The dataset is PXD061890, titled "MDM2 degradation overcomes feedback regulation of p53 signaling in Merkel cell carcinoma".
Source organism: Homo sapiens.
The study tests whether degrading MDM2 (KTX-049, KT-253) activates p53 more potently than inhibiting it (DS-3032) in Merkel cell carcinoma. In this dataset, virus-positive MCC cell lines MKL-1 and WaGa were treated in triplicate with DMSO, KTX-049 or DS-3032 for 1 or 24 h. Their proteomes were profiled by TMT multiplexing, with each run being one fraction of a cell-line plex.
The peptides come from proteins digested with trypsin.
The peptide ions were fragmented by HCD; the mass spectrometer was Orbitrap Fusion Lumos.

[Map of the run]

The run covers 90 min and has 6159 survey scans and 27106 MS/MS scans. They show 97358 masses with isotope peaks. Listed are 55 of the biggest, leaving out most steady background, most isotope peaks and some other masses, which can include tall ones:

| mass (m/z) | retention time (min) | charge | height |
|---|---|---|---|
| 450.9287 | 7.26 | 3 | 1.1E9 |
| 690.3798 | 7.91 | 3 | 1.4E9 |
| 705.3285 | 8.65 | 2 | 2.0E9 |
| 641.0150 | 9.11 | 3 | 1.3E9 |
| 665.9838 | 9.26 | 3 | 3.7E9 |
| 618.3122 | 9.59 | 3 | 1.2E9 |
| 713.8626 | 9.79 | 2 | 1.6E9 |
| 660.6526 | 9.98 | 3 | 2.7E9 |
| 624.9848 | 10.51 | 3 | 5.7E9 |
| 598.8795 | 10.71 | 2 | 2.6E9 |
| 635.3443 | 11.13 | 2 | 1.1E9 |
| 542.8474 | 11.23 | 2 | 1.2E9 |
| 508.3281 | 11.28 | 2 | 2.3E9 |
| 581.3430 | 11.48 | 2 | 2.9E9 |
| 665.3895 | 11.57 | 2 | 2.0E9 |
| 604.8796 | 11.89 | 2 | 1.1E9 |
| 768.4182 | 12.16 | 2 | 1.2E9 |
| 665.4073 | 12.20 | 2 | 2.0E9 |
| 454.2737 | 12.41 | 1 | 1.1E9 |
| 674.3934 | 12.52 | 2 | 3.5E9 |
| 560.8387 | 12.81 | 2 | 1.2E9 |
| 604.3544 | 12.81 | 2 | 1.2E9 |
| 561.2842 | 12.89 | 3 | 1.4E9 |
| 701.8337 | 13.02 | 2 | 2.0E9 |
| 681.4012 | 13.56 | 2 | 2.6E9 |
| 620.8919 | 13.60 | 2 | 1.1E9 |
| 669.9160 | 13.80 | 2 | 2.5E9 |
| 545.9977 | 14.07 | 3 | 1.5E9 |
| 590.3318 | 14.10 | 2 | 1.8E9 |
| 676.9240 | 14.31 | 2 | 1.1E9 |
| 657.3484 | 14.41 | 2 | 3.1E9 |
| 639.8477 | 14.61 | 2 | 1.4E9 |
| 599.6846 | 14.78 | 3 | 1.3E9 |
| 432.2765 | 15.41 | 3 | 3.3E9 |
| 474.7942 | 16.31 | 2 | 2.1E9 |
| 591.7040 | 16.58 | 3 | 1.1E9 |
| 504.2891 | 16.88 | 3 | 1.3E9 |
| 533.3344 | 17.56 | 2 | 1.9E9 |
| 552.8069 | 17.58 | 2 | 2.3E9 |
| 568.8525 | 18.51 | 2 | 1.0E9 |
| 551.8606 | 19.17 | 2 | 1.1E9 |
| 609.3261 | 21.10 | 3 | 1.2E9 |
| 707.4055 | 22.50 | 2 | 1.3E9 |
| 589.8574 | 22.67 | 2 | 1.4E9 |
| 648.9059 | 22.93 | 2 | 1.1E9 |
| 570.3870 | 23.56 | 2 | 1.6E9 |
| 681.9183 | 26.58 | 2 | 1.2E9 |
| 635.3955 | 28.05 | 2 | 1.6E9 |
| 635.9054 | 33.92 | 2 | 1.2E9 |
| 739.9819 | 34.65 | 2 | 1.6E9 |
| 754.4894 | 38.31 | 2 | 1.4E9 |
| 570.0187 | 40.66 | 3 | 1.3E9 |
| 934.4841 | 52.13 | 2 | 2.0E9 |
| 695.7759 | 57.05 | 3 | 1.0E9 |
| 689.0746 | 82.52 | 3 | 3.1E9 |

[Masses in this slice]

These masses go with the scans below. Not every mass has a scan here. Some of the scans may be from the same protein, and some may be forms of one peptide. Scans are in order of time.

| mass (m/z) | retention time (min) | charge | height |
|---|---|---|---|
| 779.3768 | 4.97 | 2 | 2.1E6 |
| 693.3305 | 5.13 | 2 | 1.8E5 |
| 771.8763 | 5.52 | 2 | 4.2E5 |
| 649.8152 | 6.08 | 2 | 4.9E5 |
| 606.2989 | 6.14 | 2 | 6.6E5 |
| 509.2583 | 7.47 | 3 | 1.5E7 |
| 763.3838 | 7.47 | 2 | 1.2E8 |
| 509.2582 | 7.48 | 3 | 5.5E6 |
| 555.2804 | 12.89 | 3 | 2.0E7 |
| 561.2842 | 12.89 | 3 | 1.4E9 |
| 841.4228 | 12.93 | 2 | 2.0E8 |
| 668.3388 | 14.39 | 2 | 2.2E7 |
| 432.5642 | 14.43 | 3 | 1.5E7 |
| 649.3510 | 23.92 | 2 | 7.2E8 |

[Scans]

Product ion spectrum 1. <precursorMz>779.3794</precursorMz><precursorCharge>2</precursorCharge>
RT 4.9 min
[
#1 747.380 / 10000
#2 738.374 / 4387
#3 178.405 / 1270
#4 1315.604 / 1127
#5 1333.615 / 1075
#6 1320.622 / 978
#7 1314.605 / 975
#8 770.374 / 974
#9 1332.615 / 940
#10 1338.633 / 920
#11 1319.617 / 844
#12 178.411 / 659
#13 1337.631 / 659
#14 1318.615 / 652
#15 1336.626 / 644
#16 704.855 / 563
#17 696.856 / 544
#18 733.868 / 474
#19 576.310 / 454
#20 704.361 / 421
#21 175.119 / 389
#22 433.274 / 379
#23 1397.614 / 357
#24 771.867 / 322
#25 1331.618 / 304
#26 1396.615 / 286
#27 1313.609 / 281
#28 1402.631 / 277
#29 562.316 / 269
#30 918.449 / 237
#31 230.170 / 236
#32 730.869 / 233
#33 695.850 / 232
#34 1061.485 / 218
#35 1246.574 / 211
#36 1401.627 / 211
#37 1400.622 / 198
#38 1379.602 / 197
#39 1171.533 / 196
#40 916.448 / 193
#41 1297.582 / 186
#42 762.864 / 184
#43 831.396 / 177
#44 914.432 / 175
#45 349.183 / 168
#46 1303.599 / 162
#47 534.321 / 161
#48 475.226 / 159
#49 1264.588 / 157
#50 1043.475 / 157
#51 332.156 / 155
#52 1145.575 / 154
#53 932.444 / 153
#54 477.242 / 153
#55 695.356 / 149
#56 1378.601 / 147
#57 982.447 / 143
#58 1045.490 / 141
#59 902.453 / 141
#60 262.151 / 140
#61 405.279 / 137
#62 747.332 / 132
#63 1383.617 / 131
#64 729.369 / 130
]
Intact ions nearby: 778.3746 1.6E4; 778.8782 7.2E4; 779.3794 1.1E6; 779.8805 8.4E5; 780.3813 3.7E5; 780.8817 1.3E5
Peak assignments: y1+ +R = 175.119, y2+ +S = 262.151, y3+ +S = 349.183, y4+ +Q = 477.242, y5+ +V = 576.310, b1+ +[TMTpro]-Q = 433.274, b2+ +E = 562.316, b5+ +M[Dioxidation]QE = 982.447, y3-NH3+ = 332.156, a1+ = 405.279, a2+ = 534.321, precursor-H2O++ = 770.374
Leading candidate: [TMTpro]-QEM[Dioxidation]QEVQSSR, tentative, 40%; else something else, tentative, 60%
From: Heterogeneous nuclear ribonucleoproteins A2/B1 (HNRNPA2B1, P22626), if the peptide is right

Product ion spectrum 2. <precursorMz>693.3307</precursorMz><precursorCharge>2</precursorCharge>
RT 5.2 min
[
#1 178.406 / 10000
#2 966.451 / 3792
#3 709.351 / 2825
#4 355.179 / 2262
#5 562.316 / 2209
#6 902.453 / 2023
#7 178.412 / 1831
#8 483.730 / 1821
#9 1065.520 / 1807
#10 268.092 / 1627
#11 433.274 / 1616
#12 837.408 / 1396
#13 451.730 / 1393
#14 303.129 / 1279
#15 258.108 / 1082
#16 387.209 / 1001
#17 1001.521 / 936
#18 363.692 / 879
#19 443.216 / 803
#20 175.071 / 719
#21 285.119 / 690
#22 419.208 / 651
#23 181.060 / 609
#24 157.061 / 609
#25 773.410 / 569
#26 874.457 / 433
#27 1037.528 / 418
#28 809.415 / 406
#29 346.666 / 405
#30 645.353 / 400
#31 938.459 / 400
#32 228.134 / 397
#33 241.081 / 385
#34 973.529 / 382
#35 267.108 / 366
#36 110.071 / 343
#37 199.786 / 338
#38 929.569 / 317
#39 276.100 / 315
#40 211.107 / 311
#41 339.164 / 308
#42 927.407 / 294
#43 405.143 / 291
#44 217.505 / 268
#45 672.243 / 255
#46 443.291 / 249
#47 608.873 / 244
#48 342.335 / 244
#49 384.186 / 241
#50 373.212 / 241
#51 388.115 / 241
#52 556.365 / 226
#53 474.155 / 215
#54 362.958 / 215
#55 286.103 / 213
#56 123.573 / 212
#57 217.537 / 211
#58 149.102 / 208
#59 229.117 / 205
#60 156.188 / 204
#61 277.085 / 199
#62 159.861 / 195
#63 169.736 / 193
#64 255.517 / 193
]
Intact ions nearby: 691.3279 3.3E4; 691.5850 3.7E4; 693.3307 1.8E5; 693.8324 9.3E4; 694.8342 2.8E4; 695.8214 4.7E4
Peak assignments: b1+ +[TMTpro]-Q = 433.274, b2+ +E = 562.316, b3+ +M[Oxidation] = 709.351, b4+ +Q = 837.408, b5+ +E = 966.451, b6+ +V = 1065.520, y2-H2O+ = 175.071, y3-H2O+ = 303.129, b3-CH4SO+ = 645.353, b4-CH4SO+ = 773.410, b5-CH4SO+ = 902.453, b6-CH4SO+ = 1001.521, a4+ = 809.415, a5+ = 938.459, a6+ = 1037.528, int EM[Oxidation]Q = 405.143
Leading candidate: [TMTpro]-QEM[Oxidation]QEVQSS, firm, 99%
From: Heterogeneous nuclear ribonucleoproteins A2/B1 (HNRNPA2B1, P22626)

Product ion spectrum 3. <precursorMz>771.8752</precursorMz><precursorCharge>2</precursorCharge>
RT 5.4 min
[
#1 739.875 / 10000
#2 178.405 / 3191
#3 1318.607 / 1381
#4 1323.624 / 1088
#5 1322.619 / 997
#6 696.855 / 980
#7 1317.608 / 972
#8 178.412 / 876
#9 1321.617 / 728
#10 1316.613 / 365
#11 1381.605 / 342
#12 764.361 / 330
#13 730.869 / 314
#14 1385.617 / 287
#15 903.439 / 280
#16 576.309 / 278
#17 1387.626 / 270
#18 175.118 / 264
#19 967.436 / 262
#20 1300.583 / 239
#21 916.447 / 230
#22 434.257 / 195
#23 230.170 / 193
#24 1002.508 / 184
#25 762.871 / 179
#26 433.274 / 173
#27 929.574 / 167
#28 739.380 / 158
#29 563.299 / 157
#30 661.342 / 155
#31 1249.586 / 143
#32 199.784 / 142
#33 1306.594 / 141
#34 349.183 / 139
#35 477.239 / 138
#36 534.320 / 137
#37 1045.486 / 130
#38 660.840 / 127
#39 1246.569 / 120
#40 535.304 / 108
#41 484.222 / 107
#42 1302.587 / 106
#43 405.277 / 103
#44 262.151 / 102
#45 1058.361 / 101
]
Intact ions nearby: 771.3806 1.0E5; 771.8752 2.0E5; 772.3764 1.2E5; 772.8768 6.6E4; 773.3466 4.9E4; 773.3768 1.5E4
Peak assignments: y1+ +R = 175.118, y2+ +S = 262.151, y3+ +S = 349.183, y4+ +Q = 477.239, y5+ +V = 576.309, b1+ +[TMTpro]-Q[Deamidated] = 434.257, b2+ +E = 563.299, b5+ +M[Oxidation]QE = 967.436, y8-CH4SO+ = 916.447, y9-CH4SO+ = 1045.486, b5-CH4SO+ = 903.439, b6-CH4SO+ = 1002.508, a2+ = 535.304, precursor-CH4SO++ = 739.875, precursor-H2O++ = 762.871
Leading candidate: [TMTpro]-Q[Deamidated]EM[Oxidation]QEVQSSR, good, 85%; else something else, speculative, 15%
From: Heterogeneous nuclear ribonucleoproteins A2/B1 (HNRNPA2B1, P22626)

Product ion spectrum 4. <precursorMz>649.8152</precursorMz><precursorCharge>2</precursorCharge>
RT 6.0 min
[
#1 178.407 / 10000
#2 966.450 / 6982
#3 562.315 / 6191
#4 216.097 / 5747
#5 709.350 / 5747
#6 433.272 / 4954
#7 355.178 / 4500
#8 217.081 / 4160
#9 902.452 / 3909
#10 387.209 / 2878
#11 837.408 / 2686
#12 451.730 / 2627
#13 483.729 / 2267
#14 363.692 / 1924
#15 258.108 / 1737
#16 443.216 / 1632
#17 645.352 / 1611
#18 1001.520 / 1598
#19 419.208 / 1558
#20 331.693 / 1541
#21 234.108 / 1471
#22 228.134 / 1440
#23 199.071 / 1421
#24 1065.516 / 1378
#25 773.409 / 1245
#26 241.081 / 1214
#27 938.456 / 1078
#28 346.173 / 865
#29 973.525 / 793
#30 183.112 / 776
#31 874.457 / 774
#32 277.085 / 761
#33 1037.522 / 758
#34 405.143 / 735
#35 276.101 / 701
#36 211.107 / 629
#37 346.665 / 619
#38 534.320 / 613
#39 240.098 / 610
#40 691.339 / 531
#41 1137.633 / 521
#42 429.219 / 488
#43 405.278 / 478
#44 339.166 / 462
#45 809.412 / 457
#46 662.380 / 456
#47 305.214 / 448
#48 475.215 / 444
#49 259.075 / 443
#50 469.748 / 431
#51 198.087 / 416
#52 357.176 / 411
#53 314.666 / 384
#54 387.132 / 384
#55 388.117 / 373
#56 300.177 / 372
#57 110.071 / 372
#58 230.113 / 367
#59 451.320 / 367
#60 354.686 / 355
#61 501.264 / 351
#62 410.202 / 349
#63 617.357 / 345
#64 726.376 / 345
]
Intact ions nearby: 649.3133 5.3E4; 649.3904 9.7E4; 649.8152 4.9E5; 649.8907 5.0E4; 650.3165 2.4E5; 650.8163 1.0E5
Against scan 2, the neutral mass is about 87.03 Da lighter. Recurring here: scan 2's b1+, b2+, b3+, b4+, b5+ and b6+.
Peak assignments: y2+ +QS = 234.108, b1+ +[TMTpro]-Q = 433.272, b2+ +E = 562.315, b3+ +M[Oxidation] = 709.350, b4+ +Q = 837.408, b5+ +E = 966.450, b6+ +V = 1065.516, y2-H2O+ = 216.097, y2-NH3+ = 217.081, b3-CH4SO+ = 645.352, b3-H2O+ = 691.339, b4-CH4SO+ = 773.409, b5-CH4SO+ = 902.452, b6-CH4SO+ = 1001.520, a1+ = 405.278, a2+ = 534.320, a4+ = 809.412, a5+ = 938.456, a6+ = 1037.522, int QEV-H2O = 339.166, int QEV = 357.176, int EM[Oxidation]Q-H2O = 387.132, int EM[Oxidation]Q = 405.143, cleaved tag = 305.214
Leading candidate: [TMTpro]-QEM[Oxidation]QEVQS, firm, 99%
From: Heterogeneous nuclear ribonucleoproteins A2/B1 (HNRNPA2B1, P22626)

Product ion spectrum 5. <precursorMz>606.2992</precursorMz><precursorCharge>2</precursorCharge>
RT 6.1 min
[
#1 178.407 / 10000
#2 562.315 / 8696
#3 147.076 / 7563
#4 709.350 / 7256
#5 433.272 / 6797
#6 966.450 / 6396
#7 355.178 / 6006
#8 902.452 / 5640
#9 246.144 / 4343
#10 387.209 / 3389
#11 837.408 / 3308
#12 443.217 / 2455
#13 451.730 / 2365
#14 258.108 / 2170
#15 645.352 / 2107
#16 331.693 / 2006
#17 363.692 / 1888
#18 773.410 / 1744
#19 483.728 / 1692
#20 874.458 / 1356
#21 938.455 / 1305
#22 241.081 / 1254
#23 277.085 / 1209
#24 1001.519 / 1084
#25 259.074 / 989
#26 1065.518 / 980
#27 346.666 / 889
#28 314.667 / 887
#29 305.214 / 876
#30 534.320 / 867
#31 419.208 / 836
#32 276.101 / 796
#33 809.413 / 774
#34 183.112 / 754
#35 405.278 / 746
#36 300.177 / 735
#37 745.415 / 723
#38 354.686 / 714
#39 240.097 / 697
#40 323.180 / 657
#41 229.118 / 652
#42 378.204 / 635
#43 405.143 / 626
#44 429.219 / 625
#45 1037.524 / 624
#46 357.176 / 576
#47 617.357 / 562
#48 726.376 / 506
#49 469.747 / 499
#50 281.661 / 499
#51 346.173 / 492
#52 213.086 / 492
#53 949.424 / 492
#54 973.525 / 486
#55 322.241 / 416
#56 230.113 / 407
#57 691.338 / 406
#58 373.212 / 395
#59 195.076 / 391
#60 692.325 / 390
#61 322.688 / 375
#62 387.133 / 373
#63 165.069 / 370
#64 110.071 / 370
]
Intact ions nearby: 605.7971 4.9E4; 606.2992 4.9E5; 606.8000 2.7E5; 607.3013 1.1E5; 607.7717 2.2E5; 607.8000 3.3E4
Compared with scan 4, the neutral mass is about 87.03 Da lighter. Shared peaks include that scan's b1+, b2+, b3+, b4+, b5+ and b6+. Moved by the same mass: scan 4's y2+ to 147.076 (y1+ here).
Peak assignments: y1+ +Q = 147.076, y2+ +V = 246.144, b1+ +[TMTpro]-Q = 433.272, b2+ +E = 562.315, b3+ +M[Oxidation] = 709.350, b4+ +Q = 837.408, b5+ +E = 966.450, b6+ +V = 1065.518, y2-NH3+ = 229.118, y3-H2O+ = 357.176, b3-CH4SO+ = 645.352, b3-H2O+ = 691.338, b3-NH3+ = 692.325, b4-CH4SO+ = 773.410, b5-CH4SO+ = 902.452, b5-NH3+ = 949.424, b6-CH4SO+ = 1001.519, a1+ = 405.278, a2+ = 534.320, a4+ = 809.413, a5+ = 938.455, a6+ = 1037.524, int QE-CO = 230.113, int QE-H2O = 240.097, int QE = 258.108, int EM[Oxidation]-H2O = 259.074, int M[Oxidation]Q = 276.101, int EM[Oxidation] = 277.085, int EM[Oxidation]Q-H2O = 387.133, int EM[Oxidation]Q = 405.143, cleaved tag = 305.214
Leading candidate: [TMTpro]-QEM[Oxidation]QEVQ, firm, 99%
From: Heterogeneous nuclear ribonucleoproteins A2/B1 (HNRNPA2B1, P22626)

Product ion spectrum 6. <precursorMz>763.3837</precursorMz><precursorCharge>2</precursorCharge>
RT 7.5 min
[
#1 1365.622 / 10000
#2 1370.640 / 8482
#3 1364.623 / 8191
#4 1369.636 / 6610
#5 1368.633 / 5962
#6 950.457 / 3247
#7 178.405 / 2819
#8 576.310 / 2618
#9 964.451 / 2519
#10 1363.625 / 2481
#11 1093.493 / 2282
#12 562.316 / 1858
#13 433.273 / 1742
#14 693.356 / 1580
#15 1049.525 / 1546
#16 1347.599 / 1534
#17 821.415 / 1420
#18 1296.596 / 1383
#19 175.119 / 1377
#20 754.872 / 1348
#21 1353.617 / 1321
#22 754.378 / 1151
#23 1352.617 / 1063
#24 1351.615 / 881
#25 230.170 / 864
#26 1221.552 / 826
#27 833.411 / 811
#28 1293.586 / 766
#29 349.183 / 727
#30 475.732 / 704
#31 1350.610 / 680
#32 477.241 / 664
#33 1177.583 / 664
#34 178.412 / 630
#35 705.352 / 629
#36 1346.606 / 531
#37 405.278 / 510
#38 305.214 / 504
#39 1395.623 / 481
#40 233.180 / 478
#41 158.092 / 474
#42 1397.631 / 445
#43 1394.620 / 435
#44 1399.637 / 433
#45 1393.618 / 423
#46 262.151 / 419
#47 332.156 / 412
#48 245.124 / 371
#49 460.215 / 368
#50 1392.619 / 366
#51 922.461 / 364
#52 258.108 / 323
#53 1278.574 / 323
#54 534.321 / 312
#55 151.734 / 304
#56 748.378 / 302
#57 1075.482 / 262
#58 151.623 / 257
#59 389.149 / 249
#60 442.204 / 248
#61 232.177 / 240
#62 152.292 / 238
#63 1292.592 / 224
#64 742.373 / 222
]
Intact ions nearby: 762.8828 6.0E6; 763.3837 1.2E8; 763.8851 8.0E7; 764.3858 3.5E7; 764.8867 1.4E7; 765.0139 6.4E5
Against scan 3, this peptide measures about 16.98 Da lighter. Shared peaks include that scan's y1+, y2+, y3+, y4+ and y5+. Moved by the same mass: that scan's b5+ to 950.457.
Peak assignments: y1+ +R = 175.119, y2+ +S = 262.151, y3+ +S = 349.183, y4+ +Q = 477.241, y5+ +V = 576.310, y6+ +E = 705.352, y7+ +Q = 833.411, y8+ +M = 964.451, y9+ +E = 1093.493, b1+ +[TMTpro]-Q = 433.273, b2+ +E = 562.316, b3+ +M = 693.356, b4+ +Q = 821.415, b5+ +E = 950.457, b6+ +V = 1049.525, b7+ +Q = 1177.583, y1-NH3+ = 158.092, y2-NH3+ = 245.124, y3-NH3+ = 332.156, y4-NH3+ = 460.215, y9-H2O+ = 1075.482, a1+ = 405.278, a2+ = 534.321, a5+ = 922.461, precursor-H2O++ = 754.378, precursor-NH3++ = 754.872, int EMQ = 389.149, cleaved tag = 305.214
Leading candidate: [TMTpro]-QEMQEVQSSR, firm, 99%
From: Heterogeneous nuclear ribonucleoproteins A2/B1 (HNRNPA2B1, P22626)

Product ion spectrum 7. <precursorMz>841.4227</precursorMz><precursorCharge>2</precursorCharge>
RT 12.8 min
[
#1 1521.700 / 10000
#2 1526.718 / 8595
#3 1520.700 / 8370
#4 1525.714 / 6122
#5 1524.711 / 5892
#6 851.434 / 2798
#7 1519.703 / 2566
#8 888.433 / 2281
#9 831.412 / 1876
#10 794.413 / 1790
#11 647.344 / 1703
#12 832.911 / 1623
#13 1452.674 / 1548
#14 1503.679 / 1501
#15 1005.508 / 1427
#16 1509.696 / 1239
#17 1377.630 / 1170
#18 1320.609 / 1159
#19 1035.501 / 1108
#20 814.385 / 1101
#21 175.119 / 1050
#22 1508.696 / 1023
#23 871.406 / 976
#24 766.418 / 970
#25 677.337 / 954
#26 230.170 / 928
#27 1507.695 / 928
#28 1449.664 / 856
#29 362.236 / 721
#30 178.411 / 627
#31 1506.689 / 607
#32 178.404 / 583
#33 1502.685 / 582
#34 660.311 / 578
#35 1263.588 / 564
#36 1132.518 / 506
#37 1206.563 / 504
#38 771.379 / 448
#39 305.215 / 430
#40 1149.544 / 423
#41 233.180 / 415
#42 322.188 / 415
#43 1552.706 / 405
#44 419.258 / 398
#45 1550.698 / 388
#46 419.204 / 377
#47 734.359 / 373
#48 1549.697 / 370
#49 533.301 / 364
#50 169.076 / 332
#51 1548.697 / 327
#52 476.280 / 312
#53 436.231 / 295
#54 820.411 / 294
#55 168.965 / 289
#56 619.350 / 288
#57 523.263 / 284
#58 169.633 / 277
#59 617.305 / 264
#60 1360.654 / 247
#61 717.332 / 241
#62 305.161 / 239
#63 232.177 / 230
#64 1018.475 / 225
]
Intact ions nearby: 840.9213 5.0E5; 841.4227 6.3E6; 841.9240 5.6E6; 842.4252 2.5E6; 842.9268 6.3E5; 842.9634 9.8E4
Peak assignments: y1+ +R = 175.119, y2+ +F = 322.188, y3+ +N = 436.231, y4+ +S = 523.263, y6+ +PG = 677.337, y7+ +G = 734.359, y8+ +P = 831.412, y9+ +G = 888.433, y10+ +F = 1035.501, y11+ +N = 1149.544, y12+ +G = 1206.563, y13+ +G = 1263.588, y14+ +G = 1320.609, b1+ +[TMTpro]-G = 362.236, b2+ +G = 419.258, b3+ +G = 476.280, b4+ +G = 533.301, b5+ +N = 647.344, b6+ +F = 794.413, b7+ +G = 851.434, b9+ +PG = 1005.508, b13+ = 1360.654, y2-NH3+ = 305.161, y3-NH3+ = 419.204, y6-NH3+ = 660.311, y7-NH3+ = 717.332, y8-NH3+ = 814.385, y9-NH3+ = 871.406, y10-NH3+ = 1018.475, y11-NH3+ = 1132.518, a5+ = 619.350, a6+ = 766.418, precursor-NH3++ = 832.911, cleaved tag = 305.215
Leading candidate: [TMTpro]-GGGGNFGPGPGSNFR, firm, 99%
From: Heterogeneous nuclear ribonucleoproteins A2/B1 (HNRNPA2B1, P22626)

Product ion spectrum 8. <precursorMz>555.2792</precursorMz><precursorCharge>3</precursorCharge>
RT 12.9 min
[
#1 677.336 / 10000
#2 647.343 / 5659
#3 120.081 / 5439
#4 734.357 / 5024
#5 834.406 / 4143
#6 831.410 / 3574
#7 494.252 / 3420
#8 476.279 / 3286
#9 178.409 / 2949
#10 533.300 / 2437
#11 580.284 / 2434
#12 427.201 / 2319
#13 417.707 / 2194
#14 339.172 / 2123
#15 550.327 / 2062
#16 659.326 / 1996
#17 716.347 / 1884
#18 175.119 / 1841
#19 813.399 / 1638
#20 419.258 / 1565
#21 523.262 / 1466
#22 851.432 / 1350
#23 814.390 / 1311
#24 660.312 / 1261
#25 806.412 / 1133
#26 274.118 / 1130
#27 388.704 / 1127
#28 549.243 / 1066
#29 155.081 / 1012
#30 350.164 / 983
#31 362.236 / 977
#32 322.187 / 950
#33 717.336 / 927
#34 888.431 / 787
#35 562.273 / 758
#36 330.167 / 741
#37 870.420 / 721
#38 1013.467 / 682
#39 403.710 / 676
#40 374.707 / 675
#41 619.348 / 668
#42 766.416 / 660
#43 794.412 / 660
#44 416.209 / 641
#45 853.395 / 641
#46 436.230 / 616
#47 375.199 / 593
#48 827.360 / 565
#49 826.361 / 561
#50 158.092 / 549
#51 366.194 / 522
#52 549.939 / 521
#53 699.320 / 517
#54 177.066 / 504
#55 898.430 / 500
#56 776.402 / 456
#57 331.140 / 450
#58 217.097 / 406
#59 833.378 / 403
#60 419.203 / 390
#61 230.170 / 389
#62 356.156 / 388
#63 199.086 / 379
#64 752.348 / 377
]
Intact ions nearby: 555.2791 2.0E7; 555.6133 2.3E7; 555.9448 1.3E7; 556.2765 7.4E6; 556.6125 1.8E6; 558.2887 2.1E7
Peak assignments: nothing assigned
Leading candidate: no confident match

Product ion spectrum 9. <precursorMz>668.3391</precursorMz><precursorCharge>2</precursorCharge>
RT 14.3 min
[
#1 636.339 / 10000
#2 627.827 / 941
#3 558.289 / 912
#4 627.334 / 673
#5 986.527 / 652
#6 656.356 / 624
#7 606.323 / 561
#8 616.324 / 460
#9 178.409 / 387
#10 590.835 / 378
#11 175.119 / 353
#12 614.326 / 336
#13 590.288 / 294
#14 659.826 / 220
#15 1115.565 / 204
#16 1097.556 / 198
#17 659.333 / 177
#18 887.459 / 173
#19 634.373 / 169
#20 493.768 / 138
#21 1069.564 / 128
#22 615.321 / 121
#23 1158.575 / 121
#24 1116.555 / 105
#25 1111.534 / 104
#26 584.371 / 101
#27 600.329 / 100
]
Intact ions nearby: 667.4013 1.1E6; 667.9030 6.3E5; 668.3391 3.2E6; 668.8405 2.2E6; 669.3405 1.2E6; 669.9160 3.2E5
Peak assignments: y1+ +R = 175.119, b3+ +[TMTpro]-LTD[Cation:Na] = 656.356, y5-CH4SO+ = 616.324, b7-CH4SO+ = 1097.556, precursor-CH4SO++ = 636.339, precursor-H2O++ = 659.333, precursor-NH3++ = 659.826
Leading candidate: [TMTpro]-LTDC[Carbamidomethyl]VVM[Oxidation]R with a sodium ion in place of a proton (+21.982 Da); the site is not settled, speculative, 30%; else something else, fair, 70%
From: Heterogeneous nuclear ribonucleoproteins A2/B1 (HNRNPA2B1, P22626) (or a close relative), if the peptide is right

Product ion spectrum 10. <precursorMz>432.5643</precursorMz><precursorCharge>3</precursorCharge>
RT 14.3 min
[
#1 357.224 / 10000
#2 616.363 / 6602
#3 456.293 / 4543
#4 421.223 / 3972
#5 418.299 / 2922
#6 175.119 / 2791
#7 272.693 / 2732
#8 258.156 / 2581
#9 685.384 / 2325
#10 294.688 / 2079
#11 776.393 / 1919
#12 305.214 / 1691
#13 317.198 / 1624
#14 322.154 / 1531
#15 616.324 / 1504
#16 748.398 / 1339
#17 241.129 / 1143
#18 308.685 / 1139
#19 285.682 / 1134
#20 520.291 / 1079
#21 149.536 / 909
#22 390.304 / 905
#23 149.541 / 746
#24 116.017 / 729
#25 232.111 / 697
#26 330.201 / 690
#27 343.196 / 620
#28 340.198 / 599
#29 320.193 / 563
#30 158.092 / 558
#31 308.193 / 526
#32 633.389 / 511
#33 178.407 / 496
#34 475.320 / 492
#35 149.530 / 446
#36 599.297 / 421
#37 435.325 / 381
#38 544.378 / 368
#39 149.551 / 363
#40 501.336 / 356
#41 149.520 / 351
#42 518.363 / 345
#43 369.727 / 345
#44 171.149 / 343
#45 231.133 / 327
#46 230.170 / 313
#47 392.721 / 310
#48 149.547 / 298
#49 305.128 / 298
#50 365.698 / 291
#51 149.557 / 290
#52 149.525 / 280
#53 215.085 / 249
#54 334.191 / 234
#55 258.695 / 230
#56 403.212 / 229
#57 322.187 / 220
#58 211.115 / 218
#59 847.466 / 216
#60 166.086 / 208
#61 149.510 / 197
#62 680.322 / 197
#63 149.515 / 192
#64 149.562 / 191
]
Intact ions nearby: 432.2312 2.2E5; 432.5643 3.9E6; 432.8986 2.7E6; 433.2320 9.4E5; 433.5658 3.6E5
Peak assignments: y1+ +R = 175.119, y2+ +M[Oxidation] = 322.154, y3+ +V = 421.223, y3++ = 211.115, y4+ +V = 520.291, y5+ +C[Carbamidomethyl] = 680.322, b1+ +[TMTpro]-L = 418.299, b2+ +T[Dehydrated] = 501.336, b3+ +D = 616.363, b4+ +C[Carbamidomethyl] = 776.393, y1-NH3+ = 158.092, y2-CH4SO+ = 258.156, y2-NH3+ = 305.128, y3-CH4SO+ = 357.224, y3-H2O+ = 403.212, y4-CH4SO+ = 456.293, y5-CH4SO+ = 616.324, a1+ = 390.304, a4+ = 748.398, cleaved tag = 305.214
Leading candidate: [TMTpro]-LT[Dehydrated]DC[Carbamidomethyl]VVM[Oxidation]R, fair, 70%; else [TMTpro]-LTD[Dehydrated]C[Carbamidomethyl]VVM[Oxidation]R, speculative, 20%
From: Heterogeneous nuclear ribonucleoproteins A2/B1 (HNRNPA2B1, P22626) (or a close relative)

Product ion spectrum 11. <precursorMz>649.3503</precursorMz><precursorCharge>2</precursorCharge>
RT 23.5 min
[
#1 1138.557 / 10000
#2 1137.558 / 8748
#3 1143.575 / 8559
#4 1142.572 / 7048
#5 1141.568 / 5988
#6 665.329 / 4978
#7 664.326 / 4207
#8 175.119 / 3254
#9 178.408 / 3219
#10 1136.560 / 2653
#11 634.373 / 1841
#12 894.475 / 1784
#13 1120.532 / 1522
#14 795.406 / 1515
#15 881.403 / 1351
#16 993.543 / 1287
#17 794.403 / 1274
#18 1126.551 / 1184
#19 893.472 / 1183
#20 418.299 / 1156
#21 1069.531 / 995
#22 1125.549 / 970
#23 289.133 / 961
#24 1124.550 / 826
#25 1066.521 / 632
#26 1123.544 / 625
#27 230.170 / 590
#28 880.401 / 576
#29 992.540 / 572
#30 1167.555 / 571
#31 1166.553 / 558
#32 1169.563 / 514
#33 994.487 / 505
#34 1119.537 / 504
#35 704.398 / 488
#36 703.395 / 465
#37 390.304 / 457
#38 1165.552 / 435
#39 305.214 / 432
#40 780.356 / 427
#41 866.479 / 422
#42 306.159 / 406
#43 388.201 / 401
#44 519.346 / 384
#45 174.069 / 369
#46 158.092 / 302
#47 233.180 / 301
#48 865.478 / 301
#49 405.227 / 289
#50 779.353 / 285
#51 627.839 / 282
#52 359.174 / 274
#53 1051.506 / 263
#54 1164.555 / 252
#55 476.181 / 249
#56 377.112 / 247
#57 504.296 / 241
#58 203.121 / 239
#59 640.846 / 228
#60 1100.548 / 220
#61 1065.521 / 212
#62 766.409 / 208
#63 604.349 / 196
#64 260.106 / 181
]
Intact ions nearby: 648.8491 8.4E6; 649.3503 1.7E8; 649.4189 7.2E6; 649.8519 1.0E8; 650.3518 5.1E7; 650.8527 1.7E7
Peak assignments: y1+ +R = 175.119, y2+ +M = 306.159, y3+ +V = 405.227, y4+ +V = 504.296, y5+ +C[Carbamidomethyl] = 664.326, y6+ +D = 779.353, y7+ +T = 880.401, b1+ +[TMTpro]-L = 418.299, b2+ +T = 519.346, b3+ +D = 634.373, b4+ +C[Carbamidomethyl] = 794.403, b5+ +V = 893.472, b6+ +V = 992.540, y1-NH3+ = 158.092, y2-NH3+ = 289.133, y3-NH3+ = 388.201, a1+ = 390.304, a4+ = 766.409, a5+ = 865.478, cleaved tag = 305.214
Leading candidate: [TMTpro]-LTDC[Carbamidomethyl]VVMR, firm, 99%
From: Heterogeneous nuclear ribonucleoproteins A2/B1 (HNRNPA2B1, P22626) (or a close relative)

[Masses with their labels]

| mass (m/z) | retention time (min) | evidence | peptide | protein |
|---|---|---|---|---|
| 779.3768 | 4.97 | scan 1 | [TMTpro]-QEM[Dioxidation]QEVQSSR (only a guess) | HNRNPA2B1, if the peptide is right |
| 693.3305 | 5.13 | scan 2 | [TMTpro]-QEM[Oxidation]QEVQSS | HNRNPA2B1 |
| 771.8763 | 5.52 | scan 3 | [TMTpro]-Q[Deamidated]EM[Oxidation]QEVQSSR | HNRNPA2B1 |
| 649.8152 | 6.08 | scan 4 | [TMTpro]-QEM[Oxidation]QEVQS | HNRNPA2B1 |
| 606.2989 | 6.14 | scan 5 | [TMTpro]-QEM[Oxidation]QEVQ | HNRNPA2B1 |
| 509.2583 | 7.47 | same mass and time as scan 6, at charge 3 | [TMTpro]-QEMQEVQSSR | HNRNPA2B1 |
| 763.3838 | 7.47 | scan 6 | [TMTpro]-QEMQEVQSSR | HNRNPA2B1 |
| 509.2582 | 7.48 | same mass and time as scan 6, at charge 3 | [TMTpro]-QEMQEVQSSR | HNRNPA2B1 |
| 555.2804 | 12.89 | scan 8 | unknown | - |
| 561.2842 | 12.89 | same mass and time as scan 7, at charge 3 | [TMTpro]-GGGGNFGPGPGSNFR | HNRNPA2B1 |
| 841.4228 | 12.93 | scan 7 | [TMTpro]-GGGGNFGPGPGSNFR | HNRNPA2B1 |
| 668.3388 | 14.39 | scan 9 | [TMTpro]-LTDC[Carbamidomethyl]VVM[Oxidation]R plus a sodium ion in place of a proton (+21.982 Da), site not determined (only a guess) | HNRNPA2B1 (or a close relative), if the peptide is right |
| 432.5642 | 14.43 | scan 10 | [TMTpro]-LT[Dehydrated]DC[Carbamidomethyl]VVM[Oxidation]R (site uncertain) | HNRNPA2B1 (or a close relative) |
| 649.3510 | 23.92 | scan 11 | [TMTpro]-LTDC[Carbamidomethyl]VVMR | HNRNPA2B1 (or a close relative) |

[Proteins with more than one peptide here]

- Scans 2, 3, 4, 5, 6, 7, 10 and 11: 6 peptides of Heterogeneous nuclear ribonucleoproteins A2/B1 (HNRNPA2B1, P22626). These scans cover residues 47-54, 191-200 and 214-228 of its 353 residues. 1 of the peptides could also come from a close relative. Scans 1 and 9 may belong here too.